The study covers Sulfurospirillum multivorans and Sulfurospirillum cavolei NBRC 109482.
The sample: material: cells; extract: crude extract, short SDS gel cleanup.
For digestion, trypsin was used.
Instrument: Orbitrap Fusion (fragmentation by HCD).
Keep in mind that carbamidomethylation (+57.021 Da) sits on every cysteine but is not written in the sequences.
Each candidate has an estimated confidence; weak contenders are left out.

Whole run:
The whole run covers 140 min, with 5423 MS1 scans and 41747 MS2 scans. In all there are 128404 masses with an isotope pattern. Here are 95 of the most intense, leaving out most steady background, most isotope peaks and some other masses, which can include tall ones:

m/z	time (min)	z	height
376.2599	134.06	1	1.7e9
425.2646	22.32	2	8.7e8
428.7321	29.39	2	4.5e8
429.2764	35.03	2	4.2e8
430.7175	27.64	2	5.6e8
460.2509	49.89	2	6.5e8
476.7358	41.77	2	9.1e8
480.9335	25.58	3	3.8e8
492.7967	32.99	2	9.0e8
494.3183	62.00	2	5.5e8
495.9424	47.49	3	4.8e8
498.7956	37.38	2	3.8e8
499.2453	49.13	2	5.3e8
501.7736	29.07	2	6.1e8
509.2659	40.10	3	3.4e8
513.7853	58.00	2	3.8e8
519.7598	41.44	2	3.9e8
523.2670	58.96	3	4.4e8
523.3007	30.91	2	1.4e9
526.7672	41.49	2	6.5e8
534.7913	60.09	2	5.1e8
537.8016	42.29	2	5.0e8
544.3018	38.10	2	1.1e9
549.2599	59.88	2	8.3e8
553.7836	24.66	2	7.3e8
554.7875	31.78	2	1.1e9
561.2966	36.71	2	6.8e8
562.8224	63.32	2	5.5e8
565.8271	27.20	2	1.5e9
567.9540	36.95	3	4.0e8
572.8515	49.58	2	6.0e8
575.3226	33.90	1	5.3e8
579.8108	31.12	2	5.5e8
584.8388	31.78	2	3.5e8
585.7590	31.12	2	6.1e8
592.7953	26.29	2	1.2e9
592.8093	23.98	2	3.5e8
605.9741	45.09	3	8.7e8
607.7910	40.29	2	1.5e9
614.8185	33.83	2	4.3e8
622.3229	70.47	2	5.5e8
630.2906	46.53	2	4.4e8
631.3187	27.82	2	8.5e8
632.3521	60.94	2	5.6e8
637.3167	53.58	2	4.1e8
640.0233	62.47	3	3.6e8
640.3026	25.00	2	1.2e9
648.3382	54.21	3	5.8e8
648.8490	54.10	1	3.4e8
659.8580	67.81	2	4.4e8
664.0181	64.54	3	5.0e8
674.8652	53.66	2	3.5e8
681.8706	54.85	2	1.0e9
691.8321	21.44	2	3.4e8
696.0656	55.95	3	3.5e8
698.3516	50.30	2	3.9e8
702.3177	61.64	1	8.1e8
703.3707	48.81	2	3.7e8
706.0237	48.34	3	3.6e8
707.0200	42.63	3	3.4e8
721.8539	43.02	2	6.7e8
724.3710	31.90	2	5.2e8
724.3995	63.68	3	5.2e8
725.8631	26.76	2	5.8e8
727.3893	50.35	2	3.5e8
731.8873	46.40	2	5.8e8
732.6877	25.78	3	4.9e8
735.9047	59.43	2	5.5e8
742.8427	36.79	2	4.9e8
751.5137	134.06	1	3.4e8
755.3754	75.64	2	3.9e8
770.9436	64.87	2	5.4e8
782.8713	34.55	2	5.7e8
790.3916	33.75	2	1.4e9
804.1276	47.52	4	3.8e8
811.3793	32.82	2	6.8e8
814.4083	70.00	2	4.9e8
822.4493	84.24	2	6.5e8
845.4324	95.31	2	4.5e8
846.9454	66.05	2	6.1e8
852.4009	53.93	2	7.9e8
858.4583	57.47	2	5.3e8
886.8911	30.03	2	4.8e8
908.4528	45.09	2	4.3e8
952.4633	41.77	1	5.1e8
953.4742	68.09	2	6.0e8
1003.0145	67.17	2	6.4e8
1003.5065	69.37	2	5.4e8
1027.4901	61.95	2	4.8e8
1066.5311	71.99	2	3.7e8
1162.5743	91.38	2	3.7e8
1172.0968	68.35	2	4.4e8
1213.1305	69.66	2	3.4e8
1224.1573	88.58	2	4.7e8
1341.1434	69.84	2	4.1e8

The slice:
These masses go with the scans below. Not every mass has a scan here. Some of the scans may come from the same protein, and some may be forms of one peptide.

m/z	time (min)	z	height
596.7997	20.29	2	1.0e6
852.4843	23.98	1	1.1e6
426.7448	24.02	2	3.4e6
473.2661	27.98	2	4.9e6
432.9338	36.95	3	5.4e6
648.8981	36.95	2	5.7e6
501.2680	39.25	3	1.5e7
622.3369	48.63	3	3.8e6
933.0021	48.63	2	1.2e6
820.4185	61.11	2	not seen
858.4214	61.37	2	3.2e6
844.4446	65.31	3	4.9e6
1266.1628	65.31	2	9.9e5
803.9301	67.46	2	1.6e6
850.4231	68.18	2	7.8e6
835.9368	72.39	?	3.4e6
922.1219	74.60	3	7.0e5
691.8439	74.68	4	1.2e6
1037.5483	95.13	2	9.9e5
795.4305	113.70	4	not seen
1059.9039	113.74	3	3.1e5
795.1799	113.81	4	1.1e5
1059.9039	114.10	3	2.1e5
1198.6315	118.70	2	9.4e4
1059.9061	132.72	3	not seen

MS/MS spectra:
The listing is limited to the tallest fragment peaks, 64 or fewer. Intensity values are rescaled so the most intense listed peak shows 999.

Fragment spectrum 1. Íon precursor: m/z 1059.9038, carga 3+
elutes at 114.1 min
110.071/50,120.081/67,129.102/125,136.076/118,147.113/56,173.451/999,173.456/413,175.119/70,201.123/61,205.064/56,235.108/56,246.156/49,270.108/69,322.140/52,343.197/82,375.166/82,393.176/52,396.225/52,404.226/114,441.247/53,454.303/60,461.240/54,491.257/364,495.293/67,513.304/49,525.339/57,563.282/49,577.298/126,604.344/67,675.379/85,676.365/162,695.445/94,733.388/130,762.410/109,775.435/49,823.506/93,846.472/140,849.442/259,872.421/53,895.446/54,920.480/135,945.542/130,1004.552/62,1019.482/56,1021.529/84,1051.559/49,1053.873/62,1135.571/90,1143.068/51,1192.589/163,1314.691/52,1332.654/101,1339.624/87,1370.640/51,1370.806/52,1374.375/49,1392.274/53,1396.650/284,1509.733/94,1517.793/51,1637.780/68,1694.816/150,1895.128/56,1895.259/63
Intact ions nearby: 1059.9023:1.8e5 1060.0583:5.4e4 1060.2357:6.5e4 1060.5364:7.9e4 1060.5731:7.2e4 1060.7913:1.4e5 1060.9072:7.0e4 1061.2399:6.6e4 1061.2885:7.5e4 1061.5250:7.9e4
Annotated peaks:
136.076 imm Y
175.119 y1
201.123 internal-IS
205.064 internal-GM[+15.9949]
235.108 b2
246.156 y2
322.140 b3
343.197 internal-SALA
375.166 b4-H2O
393.176 b4
404.226 y4
491.257 y5
577.298 b6
604.344 y6
675.379 y7
676.365 b7
733.388 b8
762.410 y8
846.472 b9
849.442 y9
895.446 y20-H2O^2+
920.480 y10
945.542 b10
1021.529 y11
1135.571 y12
1192.589 y13
1332.654 y15-CH4SO
1339.624 y14
1370.806 b15
1396.650 y15
1509.733 y16
1637.780 y18
1694.816 y19
Ranked matches: {"AYSALAVGIVLGLAALGGAIGM[+15.9949]GNTASSAISGTAR": "high"}

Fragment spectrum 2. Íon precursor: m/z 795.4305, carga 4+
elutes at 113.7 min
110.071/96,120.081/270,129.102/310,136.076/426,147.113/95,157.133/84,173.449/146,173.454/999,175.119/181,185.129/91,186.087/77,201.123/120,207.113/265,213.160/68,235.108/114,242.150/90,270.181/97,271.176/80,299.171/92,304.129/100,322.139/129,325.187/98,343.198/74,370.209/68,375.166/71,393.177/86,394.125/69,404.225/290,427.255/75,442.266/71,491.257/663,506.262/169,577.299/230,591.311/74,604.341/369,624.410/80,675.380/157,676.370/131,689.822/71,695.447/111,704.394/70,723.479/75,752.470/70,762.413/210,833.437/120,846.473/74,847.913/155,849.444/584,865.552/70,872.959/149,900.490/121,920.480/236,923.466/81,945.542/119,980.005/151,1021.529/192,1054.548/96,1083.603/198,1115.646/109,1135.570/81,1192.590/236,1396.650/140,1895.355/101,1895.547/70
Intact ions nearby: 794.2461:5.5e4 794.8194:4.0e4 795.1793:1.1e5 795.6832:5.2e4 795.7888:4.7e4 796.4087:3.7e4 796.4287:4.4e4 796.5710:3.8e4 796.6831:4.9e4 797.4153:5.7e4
Annotated peaks:
136.076 imm Y
157.133 internal-AL-CO
175.119 y1
185.129 internal-AL
186.087 internal-GGA
201.123 internal-IS
207.113 a2
213.160 internal-IV
235.108 b2
242.150 internal-GLA
270.181 internal-VGI
299.171 internal-ALGG
304.129 b3-H2O
322.139 b3
343.198 internal-SALA
375.166 b4-H2O
393.177 b4
404.225 y4
491.257 y5
506.262 b5
577.299 b6
604.341 y6
675.380 y7
676.370 b7
689.822 y15-H2O^2+
762.413 y8
846.473 b9
847.913 y19^2+
849.444 y9
920.480 y10
945.542 b10
1021.529 y11
1115.646 b12
1135.570 y12
1192.590 y13
1396.650 y15
Ranked matches: {"AYSALAVGIVLGLAALGGAIGM[+15.9949]GNTASSAISGTAR isolated at M+1": "high"}

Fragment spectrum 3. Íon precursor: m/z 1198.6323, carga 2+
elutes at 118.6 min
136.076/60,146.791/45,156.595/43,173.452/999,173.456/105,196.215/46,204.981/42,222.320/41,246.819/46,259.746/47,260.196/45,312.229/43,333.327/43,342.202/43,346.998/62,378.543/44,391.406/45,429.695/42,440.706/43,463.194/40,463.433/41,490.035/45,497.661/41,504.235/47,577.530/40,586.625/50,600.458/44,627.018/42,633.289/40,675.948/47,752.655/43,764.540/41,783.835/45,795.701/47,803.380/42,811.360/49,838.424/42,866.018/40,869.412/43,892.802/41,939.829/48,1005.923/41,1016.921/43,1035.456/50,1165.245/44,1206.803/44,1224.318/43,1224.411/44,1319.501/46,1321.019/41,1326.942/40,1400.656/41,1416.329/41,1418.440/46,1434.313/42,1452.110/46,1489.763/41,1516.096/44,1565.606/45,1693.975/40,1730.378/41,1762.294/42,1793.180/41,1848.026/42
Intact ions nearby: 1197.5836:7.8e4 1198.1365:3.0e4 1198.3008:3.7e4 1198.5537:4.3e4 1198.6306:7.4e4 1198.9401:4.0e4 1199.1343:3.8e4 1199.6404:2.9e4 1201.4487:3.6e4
Annotated peaks: no ion series assigned
Ranked matches: no reliable match

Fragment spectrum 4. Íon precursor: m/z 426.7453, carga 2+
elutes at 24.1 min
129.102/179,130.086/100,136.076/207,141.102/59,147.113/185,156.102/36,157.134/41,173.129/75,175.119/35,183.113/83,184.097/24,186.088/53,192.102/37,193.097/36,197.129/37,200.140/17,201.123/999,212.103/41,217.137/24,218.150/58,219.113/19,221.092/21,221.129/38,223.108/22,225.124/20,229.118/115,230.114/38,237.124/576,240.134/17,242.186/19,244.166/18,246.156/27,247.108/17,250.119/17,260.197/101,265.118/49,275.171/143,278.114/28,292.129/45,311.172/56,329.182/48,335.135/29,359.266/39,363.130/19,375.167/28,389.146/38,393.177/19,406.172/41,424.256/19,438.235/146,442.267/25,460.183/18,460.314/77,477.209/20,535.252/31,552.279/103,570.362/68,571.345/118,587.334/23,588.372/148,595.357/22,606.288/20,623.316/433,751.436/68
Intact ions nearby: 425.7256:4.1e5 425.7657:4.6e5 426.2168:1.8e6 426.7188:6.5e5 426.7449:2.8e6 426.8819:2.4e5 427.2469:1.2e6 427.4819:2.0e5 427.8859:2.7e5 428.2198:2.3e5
Annotated peaks:
129.102 y1-H2O
130.086 y1-NH3
136.076 imm Y
147.113 y1
237.124 a2
242.186 y2-H2O
247.108 b2-H2O
260.197 y2
265.118 b2
311.172 internal-QTV-H2O
329.182 internal-QTV
359.266 y3
375.167 b3-H2O
393.177 b3
442.267 internal-QTVL
460.314 y4
570.362 y5-H2O
571.345 y5-NH3
588.372 y5
751.436 y6
Ranked matches: {"TYQTVLK": "high"}
Looks chimeric with: DLANYGAK [z=2] - y2 218.150, b2 229.118, y3 275.171, y4 438.235, y5 552.279, y6 623.316

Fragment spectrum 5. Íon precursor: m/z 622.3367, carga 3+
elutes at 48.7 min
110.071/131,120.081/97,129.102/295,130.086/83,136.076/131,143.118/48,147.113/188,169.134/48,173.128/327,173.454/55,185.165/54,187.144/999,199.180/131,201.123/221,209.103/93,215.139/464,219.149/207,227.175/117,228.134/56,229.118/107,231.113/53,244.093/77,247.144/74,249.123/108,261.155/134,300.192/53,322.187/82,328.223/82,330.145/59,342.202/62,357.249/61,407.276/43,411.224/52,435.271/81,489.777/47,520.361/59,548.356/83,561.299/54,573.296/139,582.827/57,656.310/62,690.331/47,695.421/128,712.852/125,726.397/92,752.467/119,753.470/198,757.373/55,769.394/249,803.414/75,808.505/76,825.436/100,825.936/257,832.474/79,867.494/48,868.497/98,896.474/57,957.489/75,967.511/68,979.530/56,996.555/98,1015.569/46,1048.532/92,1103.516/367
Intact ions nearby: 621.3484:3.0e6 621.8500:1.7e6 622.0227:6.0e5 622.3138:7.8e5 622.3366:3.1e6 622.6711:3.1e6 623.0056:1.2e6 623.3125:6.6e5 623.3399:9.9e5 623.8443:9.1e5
Annotated peaks:
110.071 imm H
129.102 y1-H2O
130.086 y1-NH3
147.113 y1
187.144 a2
199.180 internal-LI-CO
209.103 internal-AH
215.139 b2
227.175 internal-LI
261.155 y2
322.187 internal-LAH
328.223 b3
435.271 internal-LLAH
561.299 y5
656.310 y12^2+
712.852 y13^2+
769.394 y14^2+
825.936 y15^2+
1103.516 y10
Ranked matches: {"TLILLAHPNMAESNVNK": "high"}
Looks chimeric with: VELVIAEEDVK [z=2] - b2 229.118, b3 342.202, y6 690.331, y7 803.414, y9 1015.569

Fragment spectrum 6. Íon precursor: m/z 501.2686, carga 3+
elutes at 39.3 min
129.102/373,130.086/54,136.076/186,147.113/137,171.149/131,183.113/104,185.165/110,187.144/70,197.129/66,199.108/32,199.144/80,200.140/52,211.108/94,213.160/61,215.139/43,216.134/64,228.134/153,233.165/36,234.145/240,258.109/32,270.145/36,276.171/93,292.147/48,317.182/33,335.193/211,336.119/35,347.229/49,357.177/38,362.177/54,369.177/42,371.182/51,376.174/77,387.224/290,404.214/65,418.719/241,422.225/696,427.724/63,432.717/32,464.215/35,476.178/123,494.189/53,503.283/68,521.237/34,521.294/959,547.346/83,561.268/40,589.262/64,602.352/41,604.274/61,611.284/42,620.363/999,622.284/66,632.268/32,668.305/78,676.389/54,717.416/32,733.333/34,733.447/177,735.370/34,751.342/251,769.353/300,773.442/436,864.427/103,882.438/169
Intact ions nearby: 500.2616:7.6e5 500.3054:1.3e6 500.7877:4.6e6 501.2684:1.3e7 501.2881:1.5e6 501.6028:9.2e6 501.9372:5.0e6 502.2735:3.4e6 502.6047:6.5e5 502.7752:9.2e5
Annotated peaks:
129.102 y1-H2O
130.086 y1-NH3
136.076 imm Y
147.113 y1
187.144 a2
197.129 b2-H2O
199.108 y3^2+
215.139 b2
216.134 y2-H2O
234.145 y2
362.177 b3
604.274 b5-H2O
622.284 b5
733.333 b6-H2O
733.447 y6-H2O
751.342 b6
864.427 b7
Ranked matches: {"ITM[+15.9949]M[+15.9949]LELLKYSK": "fairly high"}

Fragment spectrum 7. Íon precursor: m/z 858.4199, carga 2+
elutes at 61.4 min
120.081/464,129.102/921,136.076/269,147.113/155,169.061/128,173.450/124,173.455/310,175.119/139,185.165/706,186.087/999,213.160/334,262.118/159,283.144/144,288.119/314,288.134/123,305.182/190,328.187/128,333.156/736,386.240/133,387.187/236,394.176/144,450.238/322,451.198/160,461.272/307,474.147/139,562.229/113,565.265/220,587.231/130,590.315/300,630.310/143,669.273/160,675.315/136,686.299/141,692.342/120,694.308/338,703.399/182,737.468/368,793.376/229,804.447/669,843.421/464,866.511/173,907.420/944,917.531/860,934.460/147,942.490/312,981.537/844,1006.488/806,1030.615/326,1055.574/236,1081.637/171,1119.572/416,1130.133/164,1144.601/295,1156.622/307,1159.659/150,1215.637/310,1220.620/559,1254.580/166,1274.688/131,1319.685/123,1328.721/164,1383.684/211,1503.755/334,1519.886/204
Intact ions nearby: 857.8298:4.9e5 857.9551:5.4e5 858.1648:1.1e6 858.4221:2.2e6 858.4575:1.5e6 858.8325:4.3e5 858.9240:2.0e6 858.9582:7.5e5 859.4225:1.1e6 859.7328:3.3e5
Annotated peaks:
120.081 imm F
129.102 y1-H2O
136.076 imm Y
147.113 y1
169.061 b2-NH3
186.087 b2
333.156 b3
386.240 y4-CH4SO
450.238 y4
565.265 y5
630.310 y6-CH4SO
692.342 y12^2+
694.308 y6
793.376 y7
843.421 y8-CH4SO
907.420 y8
942.490 y9-CH4SO
1006.488 y9
1055.574 y10-CH4SO
1119.572 y10
1156.622 y11-CH4SO
1220.620 y11
1319.685 y12-CH4SO
1383.684 y12
Ranked matches: {"ANFYTLVNVEDGM[+15.9949]VK": "high"}
Looks chimeric with: IVDNDEIITIEGVGTK [z=2] - b2 213.160, y3 305.182, b3 328.187, y5 461.272, y6 590.315, b6 686.299, y7 703.399, y8 804.447, y9 917.531, y10 1030.615, y11 1159.659, y12 1274.688, y14 1503.755

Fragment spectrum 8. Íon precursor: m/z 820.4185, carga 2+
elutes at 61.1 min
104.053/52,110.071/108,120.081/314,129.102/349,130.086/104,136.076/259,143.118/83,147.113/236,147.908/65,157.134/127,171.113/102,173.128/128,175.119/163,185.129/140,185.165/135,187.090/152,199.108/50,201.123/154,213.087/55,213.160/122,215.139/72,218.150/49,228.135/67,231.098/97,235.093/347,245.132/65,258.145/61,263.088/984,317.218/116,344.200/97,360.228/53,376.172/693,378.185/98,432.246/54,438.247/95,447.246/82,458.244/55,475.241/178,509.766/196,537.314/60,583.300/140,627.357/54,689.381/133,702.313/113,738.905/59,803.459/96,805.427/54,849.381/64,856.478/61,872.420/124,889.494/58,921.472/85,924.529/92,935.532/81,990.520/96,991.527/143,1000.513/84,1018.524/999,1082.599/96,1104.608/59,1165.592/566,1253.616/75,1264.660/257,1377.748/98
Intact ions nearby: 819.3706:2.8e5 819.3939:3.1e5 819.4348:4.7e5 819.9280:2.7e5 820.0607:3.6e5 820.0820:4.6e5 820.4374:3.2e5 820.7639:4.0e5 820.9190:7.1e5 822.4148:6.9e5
Annotated peaks:
104.053 imm M
120.081 imm F
129.102 y1-H2O
130.086 y1-NH3
143.118 internal-GL-CO
147.113 y1
171.113 internal-GL
185.165 internal-IV-CO
199.108 internal-PT
213.160 internal-IV
235.093 a2
245.132 internal-MI
258.145 internal-KE
263.088 b2
317.218 y3
344.200 internal-MIV
360.228 internal-IVF
376.172 b3
432.246 y4
447.246 a4
458.244 internal-PTMK
475.241 b4
509.766 y9^2+
583.300 y10^2+
689.381 y6
702.313 internal-PTMKED
921.472 y8
1000.513 y9-H2O
1018.524 y9
1165.592 y10
1264.660 y11
1377.748 y12
Ranked matches: {"MMIVFPTMKEDGLK": "high"}

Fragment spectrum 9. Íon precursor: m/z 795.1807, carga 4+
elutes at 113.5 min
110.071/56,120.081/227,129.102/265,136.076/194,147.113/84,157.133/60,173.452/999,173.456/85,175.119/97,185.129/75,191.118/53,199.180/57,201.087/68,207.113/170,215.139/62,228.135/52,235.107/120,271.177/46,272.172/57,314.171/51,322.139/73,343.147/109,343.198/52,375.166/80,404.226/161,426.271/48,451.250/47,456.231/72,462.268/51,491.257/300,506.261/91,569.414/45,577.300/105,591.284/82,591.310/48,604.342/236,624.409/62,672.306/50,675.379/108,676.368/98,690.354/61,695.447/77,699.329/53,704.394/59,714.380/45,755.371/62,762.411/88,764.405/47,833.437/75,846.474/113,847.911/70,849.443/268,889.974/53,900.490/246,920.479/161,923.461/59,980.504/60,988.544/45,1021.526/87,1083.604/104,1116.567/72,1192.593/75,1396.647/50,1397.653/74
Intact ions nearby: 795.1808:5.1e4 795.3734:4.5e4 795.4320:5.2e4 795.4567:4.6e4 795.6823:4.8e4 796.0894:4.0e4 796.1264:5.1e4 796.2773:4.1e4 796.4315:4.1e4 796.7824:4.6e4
Same neutral mass as scan 1, in a different charge state. Shared peaks include scan 1's y6, y7, y8, y9, y10, y11, y13 and y15.
Annotated peaks:
136.076 imm Y
157.133 internal-AL-CO
175.119 y1
185.129 internal-AL
207.113 a2
228.135 internal-AVG
235.107 b2
322.139 b3
343.198 internal-SALA
375.166 b4-H2O
404.226 y4
491.257 y5
506.261 b5
577.300 b6
604.342 y6
675.379 y7
676.368 b7
755.371 y16^2+
762.411 y8
846.474 b9
847.911 y19^2+
849.443 y9
920.479 y10
1021.526 y11
1192.593 y13
1396.647 y15
1397.653 y15 isotope
Ranked matches: {"AYSALAVGIVLGLAALGGAIGM[+15.9949]GNTASSAISGTAR": "high"}

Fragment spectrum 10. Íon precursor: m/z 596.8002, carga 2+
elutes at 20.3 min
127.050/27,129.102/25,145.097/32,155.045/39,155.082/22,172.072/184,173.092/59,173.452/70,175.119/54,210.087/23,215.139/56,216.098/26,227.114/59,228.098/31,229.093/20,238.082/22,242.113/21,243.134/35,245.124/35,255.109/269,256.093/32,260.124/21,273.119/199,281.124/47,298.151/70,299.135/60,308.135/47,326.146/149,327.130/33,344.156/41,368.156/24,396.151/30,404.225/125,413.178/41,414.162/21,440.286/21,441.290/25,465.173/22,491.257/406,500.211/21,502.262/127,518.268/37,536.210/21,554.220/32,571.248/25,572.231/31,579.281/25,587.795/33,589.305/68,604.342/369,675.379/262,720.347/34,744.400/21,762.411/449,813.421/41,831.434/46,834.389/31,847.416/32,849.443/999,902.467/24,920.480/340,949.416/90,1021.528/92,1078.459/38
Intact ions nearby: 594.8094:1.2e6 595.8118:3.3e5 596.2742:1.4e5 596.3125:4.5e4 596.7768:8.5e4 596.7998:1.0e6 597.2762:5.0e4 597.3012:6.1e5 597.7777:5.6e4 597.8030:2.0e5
Relative to scan 1, this peptide measures about 1985.10 Da lighter. The peaks in common include scan 1's y4, y5, y6, y7, y8, y9, y10 and y11.
Annotated peaks:
145.097 internal-TA-CO
155.045 b2-NH3
155.082 internal-TA-H2O
172.072 b2
173.092 internal-TA
175.119 y1
216.098 internal-NT
242.113 internal-TAS-H2O
245.124 a3
255.109 b3-H2O
256.093 b3-NH3
260.124 internal-TAS
273.119 b3
326.146 b4-H2O
327.130 b4-NH3
344.156 b4
404.225 y4
413.178 b5-H2O
414.162 b5-NH3
491.257 y5
500.211 b6-H2O
502.262 y11-H2O^2+
571.248 b7-H2O
572.231 b7-NH3
587.795 parent-H2O^2+
604.342 y6
675.379 y7
744.400 y8-H2O
762.411 y8
831.434 y9-H2O
849.443 y9
902.467 y10-H2O
920.480 y10
1021.528 y11
Ranked matches: {"GNTASSAISGTAR": "high"}

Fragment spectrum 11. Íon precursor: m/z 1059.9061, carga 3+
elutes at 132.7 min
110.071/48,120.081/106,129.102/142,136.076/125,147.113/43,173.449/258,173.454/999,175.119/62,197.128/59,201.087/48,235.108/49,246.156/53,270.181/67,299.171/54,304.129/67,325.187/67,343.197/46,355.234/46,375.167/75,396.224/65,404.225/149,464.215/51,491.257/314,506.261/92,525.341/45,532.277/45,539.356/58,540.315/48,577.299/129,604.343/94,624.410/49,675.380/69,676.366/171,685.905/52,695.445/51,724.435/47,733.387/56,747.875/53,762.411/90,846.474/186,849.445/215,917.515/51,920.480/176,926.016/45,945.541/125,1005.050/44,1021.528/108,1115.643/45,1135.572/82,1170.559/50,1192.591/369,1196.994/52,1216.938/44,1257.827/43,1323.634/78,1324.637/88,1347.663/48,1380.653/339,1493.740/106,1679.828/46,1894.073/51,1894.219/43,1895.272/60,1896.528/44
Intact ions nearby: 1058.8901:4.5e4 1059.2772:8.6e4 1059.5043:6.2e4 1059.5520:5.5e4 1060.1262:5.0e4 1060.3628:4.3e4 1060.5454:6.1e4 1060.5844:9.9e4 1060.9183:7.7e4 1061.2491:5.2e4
Same neutral mass as scan 9, in a different charge state, but 19 min later. The peaks in common include scan 9's y5, y6, y7, y8, y9, y10, y11 and y13.
Annotated peaks:
136.076 imm Y
175.119 y1
235.108 b2
246.156 y2
270.181 internal-VGI
299.171 internal-ALGG
304.129 b3-H2O
343.197 internal-SALA
355.234 internal-ALAV
375.167 b4-H2O
404.225 y4
491.257 y5
506.261 b5
577.299 b6
604.343 y6
675.380 y7
676.366 b7
733.387 b8
762.411 y8
846.474 b9
849.445 y9
920.480 y10
945.541 b10
1021.528 y11
1115.643 b12
1135.572 y12
1192.591 y13
Ranked matches: {"AYSALAVGIVLGLAALGGAIGM[+15.9949]GNTASSAISGTAR": "high"}

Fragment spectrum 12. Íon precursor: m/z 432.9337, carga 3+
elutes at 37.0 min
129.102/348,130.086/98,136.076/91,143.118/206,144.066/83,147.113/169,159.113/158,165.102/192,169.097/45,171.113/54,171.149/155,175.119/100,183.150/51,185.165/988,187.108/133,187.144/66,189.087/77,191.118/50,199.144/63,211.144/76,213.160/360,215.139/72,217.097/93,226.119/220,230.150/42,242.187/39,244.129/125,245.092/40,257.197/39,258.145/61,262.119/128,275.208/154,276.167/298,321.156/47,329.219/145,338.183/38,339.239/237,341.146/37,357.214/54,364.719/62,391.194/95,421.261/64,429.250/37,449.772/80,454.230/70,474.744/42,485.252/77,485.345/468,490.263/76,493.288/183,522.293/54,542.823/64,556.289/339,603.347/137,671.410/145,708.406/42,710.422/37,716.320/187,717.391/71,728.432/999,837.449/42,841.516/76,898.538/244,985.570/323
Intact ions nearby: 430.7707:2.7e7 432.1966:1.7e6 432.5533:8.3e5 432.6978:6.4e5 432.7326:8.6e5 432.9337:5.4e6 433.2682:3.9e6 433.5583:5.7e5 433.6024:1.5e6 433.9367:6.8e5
Annotated peaks:
129.102 y1-H2O
130.086 y1-NH3
143.118 internal-GI-CO
147.113 y1
159.113 internal-VS-CO
169.097 internal-VS-H2O
171.113 internal-GI
171.149 internal-VV-CO
183.150 internal-PL-CO
185.165 a2
187.108 internal-VS
199.144 internal-VV
211.144 internal-PL
213.160 b2
226.119 internal-VSG-H2O
242.187 internal-LK
244.129 internal-VSG
257.197 y2-H2O
258.145 internal-SGI
275.208 y2
339.239 internal-PLK
341.146 internal-GGEP
357.214 internal-VSGI
364.719 y7^2+
421.261 y8^2+
449.772 y9^2+
485.345 y4
493.288 y10^2+
542.823 y11^2+
671.410 y6
710.422 y7-H2O
728.432 y7
841.516 y8
898.538 y9
985.570 y10
Ranked matches: {"LVVSGIGGEPLKK": "high"}
Looks chimeric with: FNLVDTR [z=2] - y1 175.119, b2 262.119, y2 276.167, y3 391.194, y4 490.263, y5 603.347, y6 717.391

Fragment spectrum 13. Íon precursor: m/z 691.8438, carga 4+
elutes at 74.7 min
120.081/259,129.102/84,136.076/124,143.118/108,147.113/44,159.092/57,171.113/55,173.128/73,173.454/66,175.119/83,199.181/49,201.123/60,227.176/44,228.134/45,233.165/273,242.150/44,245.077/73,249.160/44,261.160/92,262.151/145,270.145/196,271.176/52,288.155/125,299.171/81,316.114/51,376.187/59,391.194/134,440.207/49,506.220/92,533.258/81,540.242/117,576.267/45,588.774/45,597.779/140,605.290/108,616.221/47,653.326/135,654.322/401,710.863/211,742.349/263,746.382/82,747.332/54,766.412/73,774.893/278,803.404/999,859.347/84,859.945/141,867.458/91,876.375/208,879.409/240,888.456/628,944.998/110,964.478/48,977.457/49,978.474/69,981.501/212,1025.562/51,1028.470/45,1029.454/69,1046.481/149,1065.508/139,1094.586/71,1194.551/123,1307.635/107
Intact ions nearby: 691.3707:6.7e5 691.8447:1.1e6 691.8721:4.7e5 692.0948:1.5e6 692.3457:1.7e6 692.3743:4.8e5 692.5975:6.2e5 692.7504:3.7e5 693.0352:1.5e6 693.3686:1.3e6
Annotated peaks:
120.081 imm F
143.118 internal-LG-CO
171.113 internal-LG
175.119 y1
199.181 internal-IL-CO
227.176 internal-IL
228.134 internal-GLG
233.165 a2
242.150 internal-GAI
245.077 internal-DE
261.160 b2
262.151 y2
299.171 internal-LGGA
316.114 internal-DEA
376.187 b3
391.194 y3
440.207 y7^2+
506.220 y4
533.258 y9^2+
576.267 b5
588.774 y10-H2O^2+
597.779 y10^2+
605.290 y5
654.322 y11^2+
710.863 y12^2+
742.349 y6
746.382 y13^2+
747.332 b7
774.893 y14^2+
803.404 y15^2+
859.347 b8-NH3
859.945 y16^2+
876.375 b8
879.409 y7
888.456 y17^2+
944.998 y18^2+
978.474 y8
1028.470 b10-H2O
1029.454 b10-NH3
1046.481 b10
1065.508 y9
1194.551 y10
1307.635 y11
Ranked matches: {"FLDEAGNELGLGGAILESVHHVDESR": "high"}

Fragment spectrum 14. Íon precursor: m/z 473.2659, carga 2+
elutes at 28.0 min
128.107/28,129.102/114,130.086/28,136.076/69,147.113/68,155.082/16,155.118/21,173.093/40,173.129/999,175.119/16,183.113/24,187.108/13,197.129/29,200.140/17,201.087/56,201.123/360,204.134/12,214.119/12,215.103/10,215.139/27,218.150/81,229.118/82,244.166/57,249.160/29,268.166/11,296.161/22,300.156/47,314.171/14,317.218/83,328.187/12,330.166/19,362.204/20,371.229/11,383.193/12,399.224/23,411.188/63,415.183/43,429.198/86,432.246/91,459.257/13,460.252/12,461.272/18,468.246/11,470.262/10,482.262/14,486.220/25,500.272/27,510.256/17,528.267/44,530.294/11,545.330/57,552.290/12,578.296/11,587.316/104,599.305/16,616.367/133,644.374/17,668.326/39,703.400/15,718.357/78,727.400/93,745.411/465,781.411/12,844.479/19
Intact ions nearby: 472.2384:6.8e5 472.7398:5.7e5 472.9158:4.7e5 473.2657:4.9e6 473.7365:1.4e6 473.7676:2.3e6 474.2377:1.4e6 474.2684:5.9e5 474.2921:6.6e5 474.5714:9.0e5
Annotated peaks:
129.102 y1-H2O
130.086 y1-NH3
147.113 y1
173.093 internal-EA-CO
173.129 a2
183.113 b2-H2O
187.108 internal-DV-CO
200.140 y2-H2O
201.087 internal-EA
201.123 b2
215.103 internal-DV
218.150 y2
296.161 internal-EAI-H2O
300.156 internal-VEA
314.171 internal-EAI
317.218 y3
328.187 internal-IDV
330.166 b3
383.193 b4-H2O
399.224 internal-AIDV
429.198 internal-EAID
432.246 y4
545.330 y5
616.367 y6
727.400 y7-H2O
745.411 y7
781.411 b8-H2O
844.479 y8
Ranked matches: {"TVEAIDVAK": "high"}
Looks chimeric with: DLMGATNPK [z=2] - b2 229.118, y2 244.166, y4 459.257, y5 530.294, y6 587.316, y7 718.357

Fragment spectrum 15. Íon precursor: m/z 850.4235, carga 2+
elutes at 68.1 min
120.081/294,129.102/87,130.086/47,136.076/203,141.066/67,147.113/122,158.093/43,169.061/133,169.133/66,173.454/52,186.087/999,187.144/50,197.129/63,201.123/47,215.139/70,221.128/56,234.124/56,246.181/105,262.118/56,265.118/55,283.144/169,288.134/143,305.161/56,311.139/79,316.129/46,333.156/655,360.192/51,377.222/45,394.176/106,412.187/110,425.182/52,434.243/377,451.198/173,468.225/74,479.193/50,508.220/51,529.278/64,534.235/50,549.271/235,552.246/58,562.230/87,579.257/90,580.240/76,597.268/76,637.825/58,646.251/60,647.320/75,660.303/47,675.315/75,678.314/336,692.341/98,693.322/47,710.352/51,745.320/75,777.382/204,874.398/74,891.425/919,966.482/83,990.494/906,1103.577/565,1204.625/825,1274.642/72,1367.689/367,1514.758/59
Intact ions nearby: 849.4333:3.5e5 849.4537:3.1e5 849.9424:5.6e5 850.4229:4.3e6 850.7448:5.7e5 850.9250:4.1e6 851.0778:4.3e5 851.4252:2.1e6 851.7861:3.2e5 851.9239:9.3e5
Relative to scan 7, this peptide measures about 15.99 Da lighter. Shared peaks include that scan's b2, b3 and y1. Moved by the same mass: that scan's y4 to 434.243, y5 to 549.271, y6 to 678.314, y7 to 777.382, y8 to 891.425.
Annotated peaks:
120.081 imm F
129.102 y1-H2O
130.086 y1-NH3
136.076 imm Y
147.113 y1
158.093 a2
169.061 b2-NH3
186.087 b2
187.144 internal-TL-CO
197.129 internal-TL-H2O
215.139 internal-TL
234.124 internal-NF-CO
246.181 y2
262.118 internal-NF
265.118 internal-YT
283.144 internal-FY-CO
305.161 a3
311.139 internal-FY
316.129 b3-NH3
333.156 b3
360.192 y3-NH3
377.222 y3
394.176 internal-FYT-H2O
412.187 internal-FYT
425.182 internal-NFY
434.243 y4
479.193 b4-NH3
549.271 y5
579.257 b5-H2O
580.240 b5-NH3
597.268 b5
660.303 y6-H2O
678.314 y6
692.341 b6-H2O
693.322 b6-NH3
710.352 b6
777.382 y7
874.398 y8-NH3
891.425 y8
990.494 y9
1103.577 y10
1204.625 y11
1367.689 y12
1514.758 y13
Ranked matches: {"ANFYTLVNVEDGMVK": "high"}

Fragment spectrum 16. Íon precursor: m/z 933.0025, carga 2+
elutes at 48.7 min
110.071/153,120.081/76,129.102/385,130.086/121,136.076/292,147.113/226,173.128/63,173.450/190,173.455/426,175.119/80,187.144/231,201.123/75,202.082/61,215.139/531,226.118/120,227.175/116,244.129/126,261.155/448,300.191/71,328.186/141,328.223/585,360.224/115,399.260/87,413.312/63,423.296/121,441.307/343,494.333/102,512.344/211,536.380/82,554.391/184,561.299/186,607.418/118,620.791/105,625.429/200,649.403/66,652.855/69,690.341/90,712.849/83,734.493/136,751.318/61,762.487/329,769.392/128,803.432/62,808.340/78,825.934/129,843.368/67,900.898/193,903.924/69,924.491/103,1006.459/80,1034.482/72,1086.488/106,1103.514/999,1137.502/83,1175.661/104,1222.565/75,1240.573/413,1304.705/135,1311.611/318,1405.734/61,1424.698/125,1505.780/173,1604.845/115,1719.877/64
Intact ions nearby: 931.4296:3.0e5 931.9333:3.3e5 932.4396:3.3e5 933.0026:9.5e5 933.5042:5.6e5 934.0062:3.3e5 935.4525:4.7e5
Same neutral mass as scan 5, at another charge and at about the same time. Recurring here: scan 5's b3, y1, y2, y5, y10, y13^2+, y14^2+ and y15^2+.
Annotated peaks:
110.071 imm H
129.102 y1-H2O
130.086 y1-NH3
147.113 y1
187.144 a2
202.082 internal-SN
215.139 b2
227.175 internal-LI
244.129 y2-NH3
261.155 y2
328.223 b3
360.224 y3
413.312 a4
423.296 b4-H2O
441.307 b4
536.380 b5-H2O
554.391 b5
561.299 y5
607.418 b6-H2O
620.791 y11^2+
625.429 b6
652.855 b12^2+
690.341 y6
712.849 y13^2+
734.493 a7
762.487 b7
769.392 y14^2+
825.934 y15^2+
924.491 parent-NH3^2+
1006.459 y9
1086.488 y10-NH3
1103.514 y10
1175.661 b11
1222.565 y11-H2O
1240.573 y11
1304.705 b12
1311.611 y12
1424.698 y13
1505.780 b14
1604.845 b15
Ranked matches: {"TLILLAHPNMAESNVNK": "high"}

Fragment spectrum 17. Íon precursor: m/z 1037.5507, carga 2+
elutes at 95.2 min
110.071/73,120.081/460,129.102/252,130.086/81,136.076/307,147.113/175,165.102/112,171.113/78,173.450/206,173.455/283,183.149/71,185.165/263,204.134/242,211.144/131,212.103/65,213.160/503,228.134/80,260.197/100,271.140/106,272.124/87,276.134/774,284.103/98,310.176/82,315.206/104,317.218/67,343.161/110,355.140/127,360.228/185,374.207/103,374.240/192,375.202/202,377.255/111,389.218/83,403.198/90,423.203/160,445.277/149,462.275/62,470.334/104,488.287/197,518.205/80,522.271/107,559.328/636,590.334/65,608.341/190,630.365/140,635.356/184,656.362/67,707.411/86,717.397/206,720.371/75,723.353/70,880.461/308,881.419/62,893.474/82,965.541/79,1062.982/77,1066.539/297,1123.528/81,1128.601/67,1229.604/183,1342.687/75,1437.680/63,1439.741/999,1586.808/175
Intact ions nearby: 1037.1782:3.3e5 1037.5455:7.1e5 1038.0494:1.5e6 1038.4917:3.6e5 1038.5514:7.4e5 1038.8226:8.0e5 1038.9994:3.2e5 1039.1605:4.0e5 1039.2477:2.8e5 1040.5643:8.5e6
Annotated peaks:
120.081 imm F
129.102 y1-H2O
130.086 y1-NH3
136.076 imm Y
147.113 y1
183.149 internal-PL-CO
185.165 a2
211.144 internal-PL
213.160 b2
260.197 y2
276.134 internal-FQ
360.228 b3
374.207 y3-NH3
375.202 internal-VFQ
423.203 internal-FQF
462.275 y4
488.287 b4
522.271 internal-VFQF
559.328 y5
630.365 y6
635.356 b5
717.397 y7
720.371 y12^2+
723.353 internal-PLYWY
880.461 y8
1066.539 y9
1229.604 y10
1342.687 y11
1439.741 y12
1586.808 y13
Ranked matches: {"IVFQFPLYWYSAPAMLK": "high"}

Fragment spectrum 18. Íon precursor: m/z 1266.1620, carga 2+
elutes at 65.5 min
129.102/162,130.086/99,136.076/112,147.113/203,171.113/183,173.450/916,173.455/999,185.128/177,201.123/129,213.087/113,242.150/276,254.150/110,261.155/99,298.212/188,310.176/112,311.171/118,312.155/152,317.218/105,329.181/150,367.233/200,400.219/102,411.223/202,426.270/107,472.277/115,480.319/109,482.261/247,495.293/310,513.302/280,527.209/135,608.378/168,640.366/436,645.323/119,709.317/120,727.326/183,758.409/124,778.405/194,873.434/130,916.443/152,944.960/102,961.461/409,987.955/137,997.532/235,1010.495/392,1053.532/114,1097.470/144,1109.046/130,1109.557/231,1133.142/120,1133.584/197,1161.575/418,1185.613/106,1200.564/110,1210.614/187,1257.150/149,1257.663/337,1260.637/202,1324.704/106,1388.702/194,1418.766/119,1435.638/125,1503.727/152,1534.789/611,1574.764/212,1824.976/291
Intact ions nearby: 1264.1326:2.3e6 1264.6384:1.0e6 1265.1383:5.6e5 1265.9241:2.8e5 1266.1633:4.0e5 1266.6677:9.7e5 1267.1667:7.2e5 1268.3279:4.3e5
Annotated peaks:
129.102 y1-H2O
130.086 y1-NH3
136.076 imm Y
147.113 y1
185.128 b2
298.212 b3
310.176 y2
311.171 internal-IQS-H2O
329.181 internal-IQS
411.223 y3
426.270 b4
482.261 y4
495.293 b5-H2O
513.302 b5
608.378 b6-H2O
645.323 y5
758.409 y6
873.434 y7
944.960 y16-NH3^2+
997.532 b9
1010.495 y8
1053.532 y18^2+
1109.046 y19-NH3^2+
1109.557 y9
1210.614 y10
1257.150 parent-H2O^2+
1534.789 y13
Ranked matches: {"ALIQSIQNEPNITVHDLYATYK": "high"}
Looks chimeric with: VDENSVTVLADGAVSIGGANESEVAK [z=2] - y3 317.218, y10 961.461, y12 1161.575, y13 1260.637, y15 1388.702, y16 1503.727, y17 1574.764

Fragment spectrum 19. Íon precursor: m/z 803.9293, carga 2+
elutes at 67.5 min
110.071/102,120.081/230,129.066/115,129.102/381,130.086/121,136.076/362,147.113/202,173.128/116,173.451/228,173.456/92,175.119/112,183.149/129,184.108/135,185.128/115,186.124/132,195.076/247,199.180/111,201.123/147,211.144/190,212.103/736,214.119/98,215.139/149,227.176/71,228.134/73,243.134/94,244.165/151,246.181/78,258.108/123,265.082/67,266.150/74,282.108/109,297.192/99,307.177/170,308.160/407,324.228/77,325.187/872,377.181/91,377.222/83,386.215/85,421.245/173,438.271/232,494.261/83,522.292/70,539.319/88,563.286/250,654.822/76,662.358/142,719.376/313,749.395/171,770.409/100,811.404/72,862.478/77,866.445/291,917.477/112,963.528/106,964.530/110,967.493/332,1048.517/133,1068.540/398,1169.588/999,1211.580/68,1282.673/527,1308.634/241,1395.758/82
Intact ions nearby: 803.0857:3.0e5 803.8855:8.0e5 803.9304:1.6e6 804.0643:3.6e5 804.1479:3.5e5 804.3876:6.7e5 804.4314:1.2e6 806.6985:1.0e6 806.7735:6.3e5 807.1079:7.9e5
Annotated peaks:
120.081 imm F
129.102 y1-H2O
130.086 y1-NH3
147.113 y1
183.149 internal-PL-CO
184.108 a2
195.076 b2-NH3
199.180 internal-LL-CO
211.144 internal-PL
212.103 b2
214.119 internal-GVG
215.139 internal-LT
227.176 internal-LL
246.181 y2
297.192 a3
307.177 b3-H2O
308.160 b3-NH3
324.228 internal-PLL
325.187 b3
377.222 y3
421.245 b4-NH3
438.271 b4
522.292 b5-NH3
539.319 b5
563.286 y5
662.358 y6
719.376 y7
866.445 y8
967.493 y9
1068.540 y10
1169.588 y11
1282.673 y12
1395.758 y13
Ranked matches: {"NPLLTTTFGVGEMVK": "high"}
Looks chimeric with: NPSPYMFYLSYPK [z=2] - y2 244.165, y4 494.261, y6 770.409, y7 917.477, y8 1048.517, y9 1211.580, y10 1308.634

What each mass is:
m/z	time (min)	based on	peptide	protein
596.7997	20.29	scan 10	GNTASSAISGTAR	atpE
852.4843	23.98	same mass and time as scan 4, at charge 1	TYQTVLK	NAD(P)H oxidoreductase YrkL-like (A0AA86AQ60)
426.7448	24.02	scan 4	TYQTVLK	NAD(P)H oxidoreductase YrkL-like (A0AA86AQ60)
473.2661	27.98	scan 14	TVEAIDVAK	NAD(P)H oxidoreductase YrkL-like (A0AA86AQ60)
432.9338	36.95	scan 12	LVVSGIGGEPLKK	Nitrogenase iron-molybdenum cofactor biosynthesis protein, NifX-like (A0AA86AP08)
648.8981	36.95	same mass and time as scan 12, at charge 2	LVVSGIGGEPLKK	Nitrogenase iron-molybdenum cofactor biosynthesis protein, NifX-like (A0AA86AP08)
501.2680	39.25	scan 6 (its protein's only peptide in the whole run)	ITM[+15.9949]M[+15.9949]LELLKYSK	histidine kinase (A0AA86E3S7) (rests on one peptide)
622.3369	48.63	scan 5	TLILLAHPNMAESNVNK	NAD(P)H oxidoreductase YrkL-like (A0AA86AQ60)
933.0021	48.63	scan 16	TLILLAHPNMAESNVNK	NAD(P)H oxidoreductase YrkL-like (A0AA86AQ60)
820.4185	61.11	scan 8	MMIVFPTMKEDGLK	Nitrogenase iron-molybdenum cofactor biosynthesis protein, NifX-like (A0AA86AP08)
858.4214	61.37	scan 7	ANFYTLVNVEDGM[+15.9949]VK	Nitrogenase iron-molybdenum cofactor biosynthesis protein, NifX-like (A0AA86AP08)
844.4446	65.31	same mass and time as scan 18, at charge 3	ALIQSIQNEPNITVHDLYATYK	NAD(P)H oxidoreductase YrkL-like (A0AA86AQ60)
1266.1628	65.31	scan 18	ALIQSIQNEPNITVHDLYATYK	NAD(P)H oxidoreductase YrkL-like (A0AA86AQ60)
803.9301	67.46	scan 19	NPLLTTTFGVGEMVK	glxK
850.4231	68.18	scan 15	ANFYTLVNVEDGMVK	Nitrogenase iron-molybdenum cofactor biosynthesis protein, NifX-like (A0AA86AP08)
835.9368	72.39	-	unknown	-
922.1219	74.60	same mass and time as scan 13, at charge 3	FLDEAGNELGLGGAILESVHHVDESR	glxK
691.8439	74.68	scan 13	FLDEAGNELGLGGAILESVHHVDESR	glxK
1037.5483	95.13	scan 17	IVFQFPLYWYSAPAMLK	NAD(P)H oxidoreductase YrkL-like (A0AA86AQ60)
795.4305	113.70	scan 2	AYSALAVGIVLGLAALGGAIGM[+15.9949]GNTASSAISGTAR isolated at M+1	atpE
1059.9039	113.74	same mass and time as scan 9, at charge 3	AYSALAVGIVLGLAALGGAIGM[+15.9949]GNTASSAISGTAR	atpE
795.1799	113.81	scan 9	AYSALAVGIVLGLAALGGAIGM[+15.9949]GNTASSAISGTAR	atpE
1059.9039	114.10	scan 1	AYSALAVGIVLGLAALGGAIGM[+15.9949]GNTASSAISGTAR	atpE
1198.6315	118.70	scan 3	unknown	-
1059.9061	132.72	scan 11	AYSALAVGIVLGLAALGGAIGM[+15.9949]GNTASSAISGTAR	atpE

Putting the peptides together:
- Scans 1, 2, 9, 10 and 11: 2 peptides of ATP synthase subunit c (atpE, A0AA86AKR2). These scans cover residues 25-59 of its 100 residues.
- Scans 4, 5, 14, 16, 17 and 18: 5 peptides of NAD(P)H oxidoreductase YrkL-like (SMUL_2606, A0AA86AQ60). These scans cover residues 4-51, 62-78 and 167-173 of its 187 residues.
- Scans 7, 8, 12 and 15: 3 peptides of Nitrogenase iron-molybdenum cofactor biosynthesis protein, NifX-like (SMUL_1669, A0AA86AP08). These scans cover residues 1-14, 24-38 and 68-80 of its 122 residues.
- Scans 13 and 19: 2 peptides of Glycerate kinase (glxK, A0AA86E119). These scans cover residues 105-119 and 153-178 of its 381 residues.